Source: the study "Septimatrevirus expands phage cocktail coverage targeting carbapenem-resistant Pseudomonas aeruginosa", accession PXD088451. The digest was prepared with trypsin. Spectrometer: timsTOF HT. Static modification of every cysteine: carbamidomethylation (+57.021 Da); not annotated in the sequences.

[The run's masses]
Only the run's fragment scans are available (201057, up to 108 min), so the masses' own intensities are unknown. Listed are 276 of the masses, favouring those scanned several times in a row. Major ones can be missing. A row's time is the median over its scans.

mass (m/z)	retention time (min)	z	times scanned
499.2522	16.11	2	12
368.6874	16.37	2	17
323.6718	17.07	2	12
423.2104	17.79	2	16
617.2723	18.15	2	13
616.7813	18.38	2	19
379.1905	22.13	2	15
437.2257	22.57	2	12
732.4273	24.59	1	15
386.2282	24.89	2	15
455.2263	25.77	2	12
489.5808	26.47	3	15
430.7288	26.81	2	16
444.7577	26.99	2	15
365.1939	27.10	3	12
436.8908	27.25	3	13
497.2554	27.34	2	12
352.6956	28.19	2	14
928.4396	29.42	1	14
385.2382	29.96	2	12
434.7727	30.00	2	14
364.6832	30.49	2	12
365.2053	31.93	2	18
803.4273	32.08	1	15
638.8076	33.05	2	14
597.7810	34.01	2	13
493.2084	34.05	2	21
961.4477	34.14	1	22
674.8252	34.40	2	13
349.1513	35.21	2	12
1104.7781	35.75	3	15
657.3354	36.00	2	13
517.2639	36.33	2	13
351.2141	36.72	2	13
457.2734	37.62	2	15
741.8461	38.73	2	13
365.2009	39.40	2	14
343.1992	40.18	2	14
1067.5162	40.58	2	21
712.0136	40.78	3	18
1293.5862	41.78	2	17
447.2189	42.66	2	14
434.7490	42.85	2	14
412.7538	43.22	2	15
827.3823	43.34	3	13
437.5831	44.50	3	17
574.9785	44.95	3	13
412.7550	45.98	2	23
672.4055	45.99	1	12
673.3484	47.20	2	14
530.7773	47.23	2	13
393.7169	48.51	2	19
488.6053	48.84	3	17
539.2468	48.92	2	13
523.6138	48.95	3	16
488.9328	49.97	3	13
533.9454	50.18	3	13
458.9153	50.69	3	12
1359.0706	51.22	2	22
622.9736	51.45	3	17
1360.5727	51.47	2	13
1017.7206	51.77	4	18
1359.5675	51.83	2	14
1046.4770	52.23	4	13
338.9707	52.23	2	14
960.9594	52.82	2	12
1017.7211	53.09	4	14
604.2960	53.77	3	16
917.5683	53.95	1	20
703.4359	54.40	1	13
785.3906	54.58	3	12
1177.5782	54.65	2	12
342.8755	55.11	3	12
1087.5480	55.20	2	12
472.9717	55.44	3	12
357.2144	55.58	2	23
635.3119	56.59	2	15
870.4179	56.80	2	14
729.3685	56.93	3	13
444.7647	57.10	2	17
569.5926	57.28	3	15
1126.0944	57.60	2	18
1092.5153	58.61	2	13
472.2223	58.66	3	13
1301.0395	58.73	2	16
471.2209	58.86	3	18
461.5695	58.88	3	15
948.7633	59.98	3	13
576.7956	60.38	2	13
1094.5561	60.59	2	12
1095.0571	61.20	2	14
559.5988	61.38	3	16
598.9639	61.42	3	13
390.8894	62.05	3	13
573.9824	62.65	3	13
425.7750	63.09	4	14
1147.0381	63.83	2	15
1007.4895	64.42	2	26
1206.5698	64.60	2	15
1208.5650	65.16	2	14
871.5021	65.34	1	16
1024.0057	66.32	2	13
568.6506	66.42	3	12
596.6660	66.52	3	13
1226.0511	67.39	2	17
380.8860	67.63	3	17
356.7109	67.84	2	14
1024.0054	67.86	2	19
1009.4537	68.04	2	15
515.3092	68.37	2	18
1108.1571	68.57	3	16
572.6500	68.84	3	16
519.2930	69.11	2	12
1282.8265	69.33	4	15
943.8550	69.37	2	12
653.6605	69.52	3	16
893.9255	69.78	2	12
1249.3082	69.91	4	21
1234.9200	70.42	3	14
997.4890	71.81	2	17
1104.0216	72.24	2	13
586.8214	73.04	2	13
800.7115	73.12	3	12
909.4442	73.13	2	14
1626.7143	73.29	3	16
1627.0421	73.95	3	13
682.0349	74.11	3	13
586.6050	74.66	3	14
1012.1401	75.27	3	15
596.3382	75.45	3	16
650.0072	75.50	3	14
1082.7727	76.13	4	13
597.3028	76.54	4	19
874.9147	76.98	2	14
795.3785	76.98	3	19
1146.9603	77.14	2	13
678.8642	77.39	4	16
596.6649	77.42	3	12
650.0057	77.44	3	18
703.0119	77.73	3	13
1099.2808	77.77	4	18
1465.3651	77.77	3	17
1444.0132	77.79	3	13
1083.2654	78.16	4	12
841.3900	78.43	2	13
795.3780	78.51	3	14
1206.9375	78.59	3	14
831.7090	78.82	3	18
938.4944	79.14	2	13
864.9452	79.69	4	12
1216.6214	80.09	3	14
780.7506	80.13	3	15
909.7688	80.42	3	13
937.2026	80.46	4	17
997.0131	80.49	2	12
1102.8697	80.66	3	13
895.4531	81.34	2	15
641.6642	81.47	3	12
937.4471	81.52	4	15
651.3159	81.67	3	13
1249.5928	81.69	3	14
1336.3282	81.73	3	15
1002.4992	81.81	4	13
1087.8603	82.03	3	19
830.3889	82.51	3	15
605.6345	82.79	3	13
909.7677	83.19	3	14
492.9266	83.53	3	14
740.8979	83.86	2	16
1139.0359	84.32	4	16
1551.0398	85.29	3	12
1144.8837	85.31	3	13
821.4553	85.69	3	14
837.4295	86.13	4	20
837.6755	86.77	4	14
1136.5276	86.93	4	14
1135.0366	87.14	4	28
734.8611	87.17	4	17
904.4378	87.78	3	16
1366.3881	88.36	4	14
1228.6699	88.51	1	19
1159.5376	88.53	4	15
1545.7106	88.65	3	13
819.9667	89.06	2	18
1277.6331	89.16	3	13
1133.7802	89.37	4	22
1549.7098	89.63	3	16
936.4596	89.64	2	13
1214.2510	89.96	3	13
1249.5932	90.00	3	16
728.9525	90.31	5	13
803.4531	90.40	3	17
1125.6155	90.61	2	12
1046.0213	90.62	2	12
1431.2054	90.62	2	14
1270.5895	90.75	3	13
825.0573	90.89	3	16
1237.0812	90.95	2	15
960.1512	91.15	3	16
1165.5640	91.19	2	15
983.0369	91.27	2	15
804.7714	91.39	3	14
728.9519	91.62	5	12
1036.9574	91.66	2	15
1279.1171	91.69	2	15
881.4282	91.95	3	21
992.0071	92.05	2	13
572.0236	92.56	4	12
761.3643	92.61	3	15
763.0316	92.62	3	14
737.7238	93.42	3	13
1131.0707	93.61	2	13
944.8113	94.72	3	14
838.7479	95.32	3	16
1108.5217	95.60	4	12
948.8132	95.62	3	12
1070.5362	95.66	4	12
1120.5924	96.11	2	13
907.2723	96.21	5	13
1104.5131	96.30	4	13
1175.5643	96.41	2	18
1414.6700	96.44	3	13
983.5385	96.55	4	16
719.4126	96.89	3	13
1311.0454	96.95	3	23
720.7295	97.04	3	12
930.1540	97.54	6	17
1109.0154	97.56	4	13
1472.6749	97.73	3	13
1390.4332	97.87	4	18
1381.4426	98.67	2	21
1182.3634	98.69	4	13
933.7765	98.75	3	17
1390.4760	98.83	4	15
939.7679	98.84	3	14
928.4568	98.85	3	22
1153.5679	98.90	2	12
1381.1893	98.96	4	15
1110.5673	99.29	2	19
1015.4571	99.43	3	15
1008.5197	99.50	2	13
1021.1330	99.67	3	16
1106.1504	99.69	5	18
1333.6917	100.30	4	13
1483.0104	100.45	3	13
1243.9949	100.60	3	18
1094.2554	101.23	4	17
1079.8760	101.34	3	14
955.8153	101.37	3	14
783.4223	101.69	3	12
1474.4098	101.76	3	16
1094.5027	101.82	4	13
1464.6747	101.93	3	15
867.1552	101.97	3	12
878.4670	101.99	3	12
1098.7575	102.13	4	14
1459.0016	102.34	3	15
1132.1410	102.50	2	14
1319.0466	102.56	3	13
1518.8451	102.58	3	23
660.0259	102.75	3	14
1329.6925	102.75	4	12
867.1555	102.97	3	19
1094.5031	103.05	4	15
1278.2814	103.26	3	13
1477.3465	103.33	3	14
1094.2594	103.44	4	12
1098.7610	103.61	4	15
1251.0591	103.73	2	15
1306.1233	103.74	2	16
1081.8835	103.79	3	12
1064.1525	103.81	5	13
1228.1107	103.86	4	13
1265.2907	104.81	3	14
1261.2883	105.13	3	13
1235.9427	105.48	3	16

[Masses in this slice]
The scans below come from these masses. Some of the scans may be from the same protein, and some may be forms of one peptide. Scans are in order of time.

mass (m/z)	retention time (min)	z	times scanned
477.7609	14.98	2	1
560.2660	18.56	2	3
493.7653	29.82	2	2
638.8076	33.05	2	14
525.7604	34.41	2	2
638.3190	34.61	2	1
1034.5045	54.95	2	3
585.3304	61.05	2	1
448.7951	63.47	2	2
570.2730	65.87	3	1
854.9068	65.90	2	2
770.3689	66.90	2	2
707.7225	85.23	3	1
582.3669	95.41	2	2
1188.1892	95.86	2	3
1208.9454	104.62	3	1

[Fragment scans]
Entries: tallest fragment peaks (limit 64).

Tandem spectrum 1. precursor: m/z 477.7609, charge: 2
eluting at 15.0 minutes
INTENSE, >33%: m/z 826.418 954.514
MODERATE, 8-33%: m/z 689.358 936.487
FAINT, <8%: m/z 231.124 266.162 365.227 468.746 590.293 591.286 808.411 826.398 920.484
Rank 1: KHVEQASR (confidence 0.90)
Peak annotations: 231.124 = y4 2+, 590.293 = y5, 689.358 = y6, 826.418 = y7, 266.162 = b2, 365.227 = b3, 808.411 = y7-H2O, 468.746 = precursor-H2O 2+, 954.514 = precursor

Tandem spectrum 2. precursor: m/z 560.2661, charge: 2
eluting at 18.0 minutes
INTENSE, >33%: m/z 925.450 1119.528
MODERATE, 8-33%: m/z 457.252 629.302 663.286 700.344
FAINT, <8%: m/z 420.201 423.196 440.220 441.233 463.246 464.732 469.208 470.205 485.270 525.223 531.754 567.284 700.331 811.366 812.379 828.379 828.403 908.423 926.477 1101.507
Rank 1: GHPQAGDPNAR (confidence 0.99)
Peak annotations: 457.252 = y4, 629.302 = y6, 700.331 = y7, 828.403 = y8, 925.450 = y9, 531.754 = y10 2+, 420.201 = b4, 663.286 = b7, 440.220 = y4-NH3, 811.366 = y8-NH3, 908.423 = y9-NH3, 1119.528 = precursor, 469.208 = internal-PQAGD

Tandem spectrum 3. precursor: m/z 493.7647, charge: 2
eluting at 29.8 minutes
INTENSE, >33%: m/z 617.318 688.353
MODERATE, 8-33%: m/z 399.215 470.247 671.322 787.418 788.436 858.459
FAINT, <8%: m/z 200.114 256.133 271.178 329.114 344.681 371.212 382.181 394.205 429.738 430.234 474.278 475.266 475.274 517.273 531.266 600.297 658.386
Rank 1: GAAVAFAHSR (confidence 0.99)
Peak annotations: 399.215 = y3, 470.247 = y4, 617.318 = y5, 688.353 = y6, 344.681 = y6 2+, 787.418 = y7, 858.459 = y8, 429.738 = y8 2+, 517.273 = b6, 382.181 = y3-NH3, 600.297 = y5-NH3, 671.322 = y6-NH3

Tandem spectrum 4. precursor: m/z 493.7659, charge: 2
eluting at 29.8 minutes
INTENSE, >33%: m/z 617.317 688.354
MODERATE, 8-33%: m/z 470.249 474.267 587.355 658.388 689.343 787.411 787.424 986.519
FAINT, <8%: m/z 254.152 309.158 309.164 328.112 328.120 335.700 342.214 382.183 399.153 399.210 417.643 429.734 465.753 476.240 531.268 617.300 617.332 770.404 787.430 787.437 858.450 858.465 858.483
Same precursor as scan 3 and at about the same time. Shared peaks include scan 3's y3, y4, y5, y6, y7, y8 and y8 2+.
Rank 1: GAAVAFAHSR (confidence 0.99)
Peak annotations: 399.210 = y3, 470.249 = y4, 617.317 = y5, 309.164 = y5 2+, 688.354 = y6, 787.424 = y7, 858.465 = y8, 429.734 = y8 2+, 382.183 = y3-NH3, 770.404 = y7-NH3, 986.519 = precursor

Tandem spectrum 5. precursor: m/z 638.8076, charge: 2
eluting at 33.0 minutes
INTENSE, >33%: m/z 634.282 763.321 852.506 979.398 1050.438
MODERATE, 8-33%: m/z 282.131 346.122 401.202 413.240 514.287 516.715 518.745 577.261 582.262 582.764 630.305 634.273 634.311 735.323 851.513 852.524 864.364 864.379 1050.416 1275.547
Rank 1: LLADTEGSGEER (confidence 0.99)
Peak annotations: 577.261 = y5, 634.282 = y6, 763.321 = y7, 864.364 = y8, 979.398 = y9, 1050.438 = y10, 582.262 = y11 2+, 413.240 = b4, 514.287 = b5, 516.715 = y10-H2O 2+, 346.122 = internal-DTE, 401.202 = internal-LADT, 582.764 = y11 2+ M+1

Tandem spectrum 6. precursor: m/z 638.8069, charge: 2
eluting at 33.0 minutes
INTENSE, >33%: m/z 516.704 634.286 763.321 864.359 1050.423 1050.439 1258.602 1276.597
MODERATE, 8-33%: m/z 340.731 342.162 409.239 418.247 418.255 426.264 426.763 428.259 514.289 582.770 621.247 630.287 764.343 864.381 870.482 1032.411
Same precursor as scan 5 and at about the same time. Recurring here: that scan's b5, y6, y7, y8 and y10.
Rank 1: LLADTEGSGEER (confidence 0.90)
Peak annotations: 634.286 = y6, 763.321 = y7, 864.359 = y8, 1050.439 = y10, 514.289 = b5, 1032.411 = y10-H2O, 630.287 = precursor-NH3 2+

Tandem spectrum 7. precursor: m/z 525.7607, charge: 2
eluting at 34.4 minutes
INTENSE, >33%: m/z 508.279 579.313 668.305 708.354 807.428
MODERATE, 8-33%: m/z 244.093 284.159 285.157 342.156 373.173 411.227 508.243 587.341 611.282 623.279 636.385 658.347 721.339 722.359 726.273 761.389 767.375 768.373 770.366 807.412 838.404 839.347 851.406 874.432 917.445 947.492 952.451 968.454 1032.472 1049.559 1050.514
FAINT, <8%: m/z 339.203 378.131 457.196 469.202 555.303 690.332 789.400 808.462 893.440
Rank 1: DQVEAPTYK (confidence 0.99)
Peak annotations: 411.227 = y3, 508.279 = y4, 579.313 = y5, 708.354 = y6, 807.428 = y7, 244.093 = b2, 690.332 = y6-H2O, 789.400 = y7-H2O, 623.279 = b6-NH3, 1050.514 = precursor

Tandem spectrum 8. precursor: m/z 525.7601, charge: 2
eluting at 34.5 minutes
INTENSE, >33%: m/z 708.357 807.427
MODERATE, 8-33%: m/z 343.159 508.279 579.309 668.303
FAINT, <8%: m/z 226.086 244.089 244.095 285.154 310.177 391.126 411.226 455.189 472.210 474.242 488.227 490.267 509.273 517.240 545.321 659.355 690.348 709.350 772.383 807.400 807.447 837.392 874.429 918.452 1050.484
Same precursor as scan 7 and at about the same time. Shared peaks include scan 7's b2, y3, y4, y5, y6 and y7.
Rank 1: DQVEAPTYK (confidence 0.99)
Peak annotations: 310.177 = y2, 411.226 = y3, 508.279 = y4, 579.309 = y5, 708.357 = y6, 807.427 = y7, 244.095 = b2, 343.159 = b3, 472.210 = b4, 490.267 = y4-H2O, 690.348 = y6-H2O, 918.452 = y8-NH3, 226.086 = b2-H2O, 517.240 = precursor-NH3 2+

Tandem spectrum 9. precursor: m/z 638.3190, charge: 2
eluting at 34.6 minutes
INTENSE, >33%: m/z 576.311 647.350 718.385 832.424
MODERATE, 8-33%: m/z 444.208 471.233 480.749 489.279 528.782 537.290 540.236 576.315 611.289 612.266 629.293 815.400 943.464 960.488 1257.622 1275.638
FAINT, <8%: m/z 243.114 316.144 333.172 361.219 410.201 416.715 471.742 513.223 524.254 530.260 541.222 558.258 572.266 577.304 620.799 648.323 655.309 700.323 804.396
Rank 1: SDLQNAASQSVR (confidence 0.99)
Peak annotations: 361.219 = y3, 489.279 = y4, 576.311 = y5, 647.350 = y6, 718.385 = y7, 832.424 = y8, 416.715 = y8 2+, 960.488 = y9, 480.749 = y9 2+, 537.290 = y10 2+, 444.208 = b4, 558.258 = b5, 629.293 = b6, 700.323 = b7, 815.400 = y8-NH3, 943.464 = y9-NH3, 471.742 = y9-H2O 2+, 528.782 = y10-NH3 2+, 540.236 = b5-H2O, 541.222 = b5-NH3, 611.289 = b6-H2O, 612.266 = b6-NH3, 530.260 = a5, 1275.638 = precursor

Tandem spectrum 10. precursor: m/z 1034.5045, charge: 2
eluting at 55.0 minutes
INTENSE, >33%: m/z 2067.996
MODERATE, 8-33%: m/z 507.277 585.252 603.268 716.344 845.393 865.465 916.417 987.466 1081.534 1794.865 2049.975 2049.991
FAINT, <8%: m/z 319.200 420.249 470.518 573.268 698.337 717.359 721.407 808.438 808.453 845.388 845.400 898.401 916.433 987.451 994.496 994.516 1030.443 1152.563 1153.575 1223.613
Rank 1: TATEAELEAASEGSTLSTATK (confidence 0.99)
From: a variant or close relative of Portal protein (S3_008, A0A3S8G5Z0, Pseudomonas phage vB_PaeS_SCUT-S3)
Peak annotations: 319.200 = y3, 420.249 = y4, 507.277 = y5, 721.407 = y7, 808.438 = y8, 865.465 = y9, 994.496 = y10, 1081.534 = y11, 1152.563 = y12, 1223.613 = y13, 1794.865 = y18, 603.268 = b6, 716.344 = b7, 845.388 = b8, 916.433 = b9, 987.466 = b10, 585.252 = b6-H2O, 698.337 = b7-H2O, 898.401 = b9-H2O, 2067.996 = precursor, 1153.575 = y12 M+1

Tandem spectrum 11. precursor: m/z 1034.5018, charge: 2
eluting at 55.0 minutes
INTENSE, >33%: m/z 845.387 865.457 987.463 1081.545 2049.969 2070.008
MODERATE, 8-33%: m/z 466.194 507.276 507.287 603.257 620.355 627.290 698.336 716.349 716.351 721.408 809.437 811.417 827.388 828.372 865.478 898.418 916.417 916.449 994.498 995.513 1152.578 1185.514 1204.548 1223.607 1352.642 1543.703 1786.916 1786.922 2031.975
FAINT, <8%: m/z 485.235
The same precursor as scan 10 and at about the same time. Shared peaks include scan 10's b10, y5, y7, y9, y10, y11, y12 and y13.
Rank 1: TATEAELEAASEGSTLSTATK (confidence 0.99)
From: a variant or close relative of Portal protein (S3_008, A0A3S8G5Z0, Pseudomonas phage vB_PaeS_SCUT-S3)
Peak annotations: 507.276 = y5, 620.355 = y6, 721.408 = y7, 865.457 = y9, 994.498 = y10, 1081.545 = y11, 1152.578 = y12, 1223.607 = y13, 1352.642 = y14, 603.257 = b6, 716.349 = b7, 845.387 = b8, 916.417 = b9, 987.463 = b10, 698.336 = b7-H2O, 827.388 = b8-H2O, 898.418 = b9-H2O, 1185.514 = b12-H2O, 1543.703 = b16-H2O

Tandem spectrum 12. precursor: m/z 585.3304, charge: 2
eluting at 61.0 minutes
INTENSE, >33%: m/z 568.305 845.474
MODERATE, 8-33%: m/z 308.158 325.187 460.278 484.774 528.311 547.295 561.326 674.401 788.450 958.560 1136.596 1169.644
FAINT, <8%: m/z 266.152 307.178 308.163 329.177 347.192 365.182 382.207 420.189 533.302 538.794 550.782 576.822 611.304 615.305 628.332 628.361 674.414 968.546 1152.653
Rank 1: NPLGNLTLEAK (confidence 0.99)
Peak annotations: 347.192 = y3, 460.278 = y4, 561.326 = y5, 674.414 = y6, 788.450 = y7, 845.474 = y8, 958.560 = y9, 528.311 = y10 2+, 325.187 = b3, 382.207 = b4, 329.177 = y3-H2O, 307.178 = b3-H2O, 308.158 = b3-NH3, 365.182 = b4-NH3, 576.822 = precursor-NH3 2+

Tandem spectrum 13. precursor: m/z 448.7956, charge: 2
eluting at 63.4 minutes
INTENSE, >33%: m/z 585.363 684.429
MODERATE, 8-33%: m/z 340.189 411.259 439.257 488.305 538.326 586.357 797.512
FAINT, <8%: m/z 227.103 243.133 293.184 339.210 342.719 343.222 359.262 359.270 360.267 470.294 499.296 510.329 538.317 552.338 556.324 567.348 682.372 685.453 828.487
Rank 1: VLVPELVK (confidence 0.95)
Peak annotations: 359.262 = y3, 488.305 = y4, 585.363 = y5, 293.184 = y5 2+, 684.429 = y6, 342.719 = y6 2+, 797.512 = y7, 538.326 = b5, 470.294 = y4-H2O, 567.348 = y5-H2O, 510.329 = a5, 227.103 = internal-PE, 243.133 = internal-EL, 340.189 = internal-PEL, 439.257 = internal-LVPE

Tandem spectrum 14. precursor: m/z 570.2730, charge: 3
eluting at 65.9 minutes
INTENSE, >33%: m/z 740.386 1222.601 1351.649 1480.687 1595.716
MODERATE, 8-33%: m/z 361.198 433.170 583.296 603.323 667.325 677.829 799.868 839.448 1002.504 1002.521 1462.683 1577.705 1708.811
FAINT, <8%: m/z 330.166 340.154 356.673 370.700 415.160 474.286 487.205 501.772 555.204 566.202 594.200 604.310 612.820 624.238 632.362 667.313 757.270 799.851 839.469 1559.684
Rank 1: LDEEGYYVHEIWR (confidence 0.99)
From: Portal protein (S3_008, A0A3S8G5Z0, Pseudomonas phage vB_PaeS_SCUT-S3)
Peak annotations: 361.198 = y2, 474.286 = y3, 603.323 = y4, 740.386 = y5, 370.700 = y5 2+, 839.448 = y6, 1002.521 = y7, 583.296 = y8 2+, 1222.601 = y9, 1351.649 = y10, 1480.687 = y11, 1595.716 = y12, 487.205 = b4, 667.325 = y10-H2O 2+, 1462.683 = y11-H2O, 1577.705 = y12-H2O, 340.154 = b3-H2O, 330.166 = a3, 1708.811 = precursor

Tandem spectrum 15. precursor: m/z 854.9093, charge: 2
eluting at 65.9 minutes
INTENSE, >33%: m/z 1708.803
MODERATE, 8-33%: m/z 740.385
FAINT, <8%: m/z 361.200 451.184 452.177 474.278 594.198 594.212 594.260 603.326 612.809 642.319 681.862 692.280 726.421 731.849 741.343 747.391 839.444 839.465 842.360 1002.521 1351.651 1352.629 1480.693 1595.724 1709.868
Same neutral mass as scan 14, at another charge and at about the same time. Shared peaks include that scan's y2, y4, y5, y6, y7, y10, y11 and y12.
Rank 1: LDEEGYYVHEIWR (confidence 0.99)
From: Portal protein (S3_008, A0A3S8G5Z0, Pseudomonas phage vB_PaeS_SCUT-S3)
Peak annotations: 361.200 = y2, 603.326 = y4, 740.385 = y5, 839.465 = y6, 1002.521 = y7, 1351.651 = y10, 1480.693 = y11, 1595.724 = y12, 731.849 = y11-H2O 2+, 1708.803 = precursor

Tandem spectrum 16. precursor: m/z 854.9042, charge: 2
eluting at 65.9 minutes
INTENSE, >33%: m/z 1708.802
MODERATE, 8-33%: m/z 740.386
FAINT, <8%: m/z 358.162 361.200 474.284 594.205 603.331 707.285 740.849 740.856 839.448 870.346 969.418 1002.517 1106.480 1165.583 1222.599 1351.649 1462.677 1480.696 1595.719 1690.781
Same neutral mass as scan 14, in a different charge state and at about the same time. Recurring here: scan 14's y4, y5, y6, y7, y9, y10, y11 and y12.
Rank 1: LDEEGYYVHEIWR (confidence 0.99)
From: Portal protein (S3_008, A0A3S8G5Z0, Pseudomonas phage vB_PaeS_SCUT-S3)
Peak annotations: 361.200 = y2, 474.284 = y3, 603.331 = y4, 740.386 = y5, 839.448 = y6, 1002.517 = y7, 1165.583 = y8, 1222.599 = y9, 1351.649 = y10, 1480.696 = y11, 740.849 = y11 2+, 1595.719 = y12, 358.162 = b3, 707.285 = b6, 870.346 = b7, 969.418 = b8, 1106.480 = b9, 1462.677 = y11-H2O, 1708.802 = precursor

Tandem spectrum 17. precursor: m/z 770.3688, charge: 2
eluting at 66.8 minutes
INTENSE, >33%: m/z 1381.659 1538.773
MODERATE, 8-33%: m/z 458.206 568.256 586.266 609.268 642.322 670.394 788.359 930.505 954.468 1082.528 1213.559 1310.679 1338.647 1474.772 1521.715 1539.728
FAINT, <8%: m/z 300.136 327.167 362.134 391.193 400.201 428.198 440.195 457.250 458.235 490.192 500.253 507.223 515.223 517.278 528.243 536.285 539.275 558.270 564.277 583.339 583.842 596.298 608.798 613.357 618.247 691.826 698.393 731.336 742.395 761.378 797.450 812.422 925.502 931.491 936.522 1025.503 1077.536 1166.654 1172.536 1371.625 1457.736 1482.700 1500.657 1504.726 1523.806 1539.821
Rank 1: GTPAMGAPDLTHPGAF (confidence 0.99)
Peak annotations: 391.193 = y4, 742.395 = y7, 954.468 = y9, 1025.503 = y10, 1082.528 = y11, 1213.559 = y12, 1381.659 = y14, 1482.700 = y15, 327.167 = b4, 458.206 = b5, 515.223 = b6, 586.266 = b7, 440.195 = b5-H2O, 568.256 = b7-H2O, 558.270 = a7, 1539.728 = precursor, 300.136 = internal-PAM, 428.198 = internal-PAMGA, 564.277 = internal-PDLTH

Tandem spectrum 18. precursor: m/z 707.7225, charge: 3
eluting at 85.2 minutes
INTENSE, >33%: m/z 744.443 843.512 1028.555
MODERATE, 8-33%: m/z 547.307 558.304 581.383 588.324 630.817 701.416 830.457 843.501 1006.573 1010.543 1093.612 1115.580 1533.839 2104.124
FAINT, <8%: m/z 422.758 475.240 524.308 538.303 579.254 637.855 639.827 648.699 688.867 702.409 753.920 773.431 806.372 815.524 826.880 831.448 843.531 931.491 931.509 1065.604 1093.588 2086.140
Rank 1: IRPTLYVYSPTEIINWR (confidence 0.99)
From: Portal protein (S3_008, A0A3S8G5Z0, Pseudomonas phage vB_PaeS_SCUT-S3)
Peak annotations: 475.240 = y3, 588.324 = y4, 701.416 = y5, 830.457 = y6, 931.491 = y7, 1028.555 = y8, 1115.580 = y9, 558.304 = y9 2+, 639.827 = y10 2+, 581.383 = b5, 744.443 = b6, 843.512 = b7, 1006.573 = b8, 1093.612 = b9, 547.307 = b9 2+, 1533.839 = b13, 1010.543 = y8-H2O, 630.817 = y10-H2O 2+, 538.303 = b9-H2O 2+, 637.855 = b11-NH3 2+

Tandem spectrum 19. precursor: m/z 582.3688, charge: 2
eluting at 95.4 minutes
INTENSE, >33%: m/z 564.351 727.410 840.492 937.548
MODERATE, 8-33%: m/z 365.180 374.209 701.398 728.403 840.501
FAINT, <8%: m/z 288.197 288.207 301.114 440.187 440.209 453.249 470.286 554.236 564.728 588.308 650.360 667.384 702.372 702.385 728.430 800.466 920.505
Rank 1: LLPLYYLIR (confidence 0.98)
From: Portal protein (S3_008, A0A3S8G5Z0, Pseudomonas phage vB_PaeS_SCUT-S3)
Peak annotations: 288.207 = y2, 564.351 = y4, 727.410 = y5, 840.501 = y6, 937.548 = y7, 374.209 = internal-PLY, 650.360 = internal-PLYYL

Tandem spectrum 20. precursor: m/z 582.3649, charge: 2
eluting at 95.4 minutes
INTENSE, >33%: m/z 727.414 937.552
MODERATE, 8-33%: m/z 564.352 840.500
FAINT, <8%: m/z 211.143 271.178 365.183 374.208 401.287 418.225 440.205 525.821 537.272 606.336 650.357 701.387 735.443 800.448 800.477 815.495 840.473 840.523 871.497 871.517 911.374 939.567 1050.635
Same precursor as scan 19 and at about the same time. Recurring here: that scan's y4, y5, y6 and y7.
Rank 1: LLPLYYLIR (confidence 0.99)
From: Portal protein (S3_008, A0A3S8G5Z0, Pseudomonas phage vB_PaeS_SCUT-S3)
Peak annotations: 401.287 = y3, 564.352 = y4, 727.414 = y5, 840.500 = y6, 937.552 = y7, 1050.635 = y8, 525.821 = y8 2+, 271.178 = y2-NH3, 211.143 = internal-LP, 374.208 = internal-PLY, 537.272 = internal-PLYY, 650.357 = internal-PLYYL

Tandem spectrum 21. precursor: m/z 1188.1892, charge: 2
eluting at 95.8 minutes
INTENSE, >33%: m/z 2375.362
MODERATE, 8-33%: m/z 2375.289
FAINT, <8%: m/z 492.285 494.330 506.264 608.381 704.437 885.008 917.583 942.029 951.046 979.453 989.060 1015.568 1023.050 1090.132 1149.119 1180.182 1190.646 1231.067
Rank 1: VPALLNPLVANATGSGINLTQLAK (confidence 0.60)
From: Portal protein (S3_008, A0A3S8G5Z0, Pseudomonas phage vB_PaeS_SCUT-S3), if the peptide is right
Peak annotations: 1090.132 = y22 2+, 494.330 = b5, 608.381 = b6, 917.583 = b9, 989.060 = y20-H2O 2+, 2375.362 = precursor

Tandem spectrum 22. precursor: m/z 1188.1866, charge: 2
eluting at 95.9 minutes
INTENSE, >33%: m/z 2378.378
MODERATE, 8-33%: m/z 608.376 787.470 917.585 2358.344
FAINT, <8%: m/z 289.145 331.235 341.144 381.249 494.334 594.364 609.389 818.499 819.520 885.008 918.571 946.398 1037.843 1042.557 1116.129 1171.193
Rank 1: VPALLNPLVANATGSGINLTQLAK (confidence 0.90)
From: Portal protein (S3_008, A0A3S8G5Z0, Pseudomonas phage vB_PaeS_SCUT-S3)
Peak annotations: 331.235 = y3, 787.470 = y7, 381.249 = b4, 494.334 = b5, 608.376 = b6, 917.585 = b9

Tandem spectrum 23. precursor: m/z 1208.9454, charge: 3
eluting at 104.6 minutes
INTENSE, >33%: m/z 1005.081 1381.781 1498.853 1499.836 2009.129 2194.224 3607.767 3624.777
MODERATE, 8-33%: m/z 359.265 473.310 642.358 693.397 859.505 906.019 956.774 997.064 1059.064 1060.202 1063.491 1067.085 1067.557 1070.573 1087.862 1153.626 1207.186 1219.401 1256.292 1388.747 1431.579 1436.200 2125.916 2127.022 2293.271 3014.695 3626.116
Rank 1: NSADYEESCYIVGQPTPVLIGLTEEWVTNVLK (confidence 0.90)
From: Portal protein (S3_008, A0A3S8G5Z0, Pseudomonas phage vB_PaeS_SCUT-S3)
Peak annotations: 359.265 = y3, 473.310 = y4, 859.505 = y7, 1388.747 = y12, 906.019 = y16 2+, 2009.129 = y18, 1005.081 = y18 2+, 2194.224 = y20, 2293.271 = y21, 1431.579 = b12, 3624.777 = precursor

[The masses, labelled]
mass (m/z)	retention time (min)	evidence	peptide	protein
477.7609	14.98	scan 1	KHVEQASR	-
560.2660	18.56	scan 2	GHPQAGDPNAR	-
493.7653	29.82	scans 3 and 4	GAAVAFAHSR	-
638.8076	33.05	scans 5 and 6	LLADTEGSGEER	-
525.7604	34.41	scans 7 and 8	DQVEAPTYK	-
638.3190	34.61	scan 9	SDLQNAASQSVR	-
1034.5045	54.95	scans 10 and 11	TATEAELEAASEGSTLSTATK	a variant or close relative of Portal protein (A0A3S8G5Z0)
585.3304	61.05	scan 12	NPLGNLTLEAK	-
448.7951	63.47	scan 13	VLVPELVK	-
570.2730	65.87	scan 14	LDEEGYYVHEIWR	Portal protein (A0A3S8G5Z0)
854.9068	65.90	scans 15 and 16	LDEEGYYVHEIWR	Portal protein (A0A3S8G5Z0)
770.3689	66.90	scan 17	GTPAMGAPDLTHPGAF	-
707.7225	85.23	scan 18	IRPTLYVYSPTEIINWR	Portal protein (A0A3S8G5Z0)
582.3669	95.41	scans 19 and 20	LLPLYYLIR	Portal protein (A0A3S8G5Z0)
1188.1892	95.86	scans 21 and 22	VPALLNPLVANATGSGINLTQLAK	Portal protein (A0A3S8G5Z0)
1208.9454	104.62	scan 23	NSADYEESCYIVGQPTPVLIGLTEEWVTNVLK	Portal protein (A0A3S8G5Z0)

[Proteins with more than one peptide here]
- Scans 10, 11, 14, 15, 16, 18, 19, 20, 22 and 23: 6 peptides of Portal protein (S3_008, A0A3S8G5Z0, Pseudomonas phage vB_PaeS_SCUT-S3) or of its close relatives. Scan 21 may belong here too.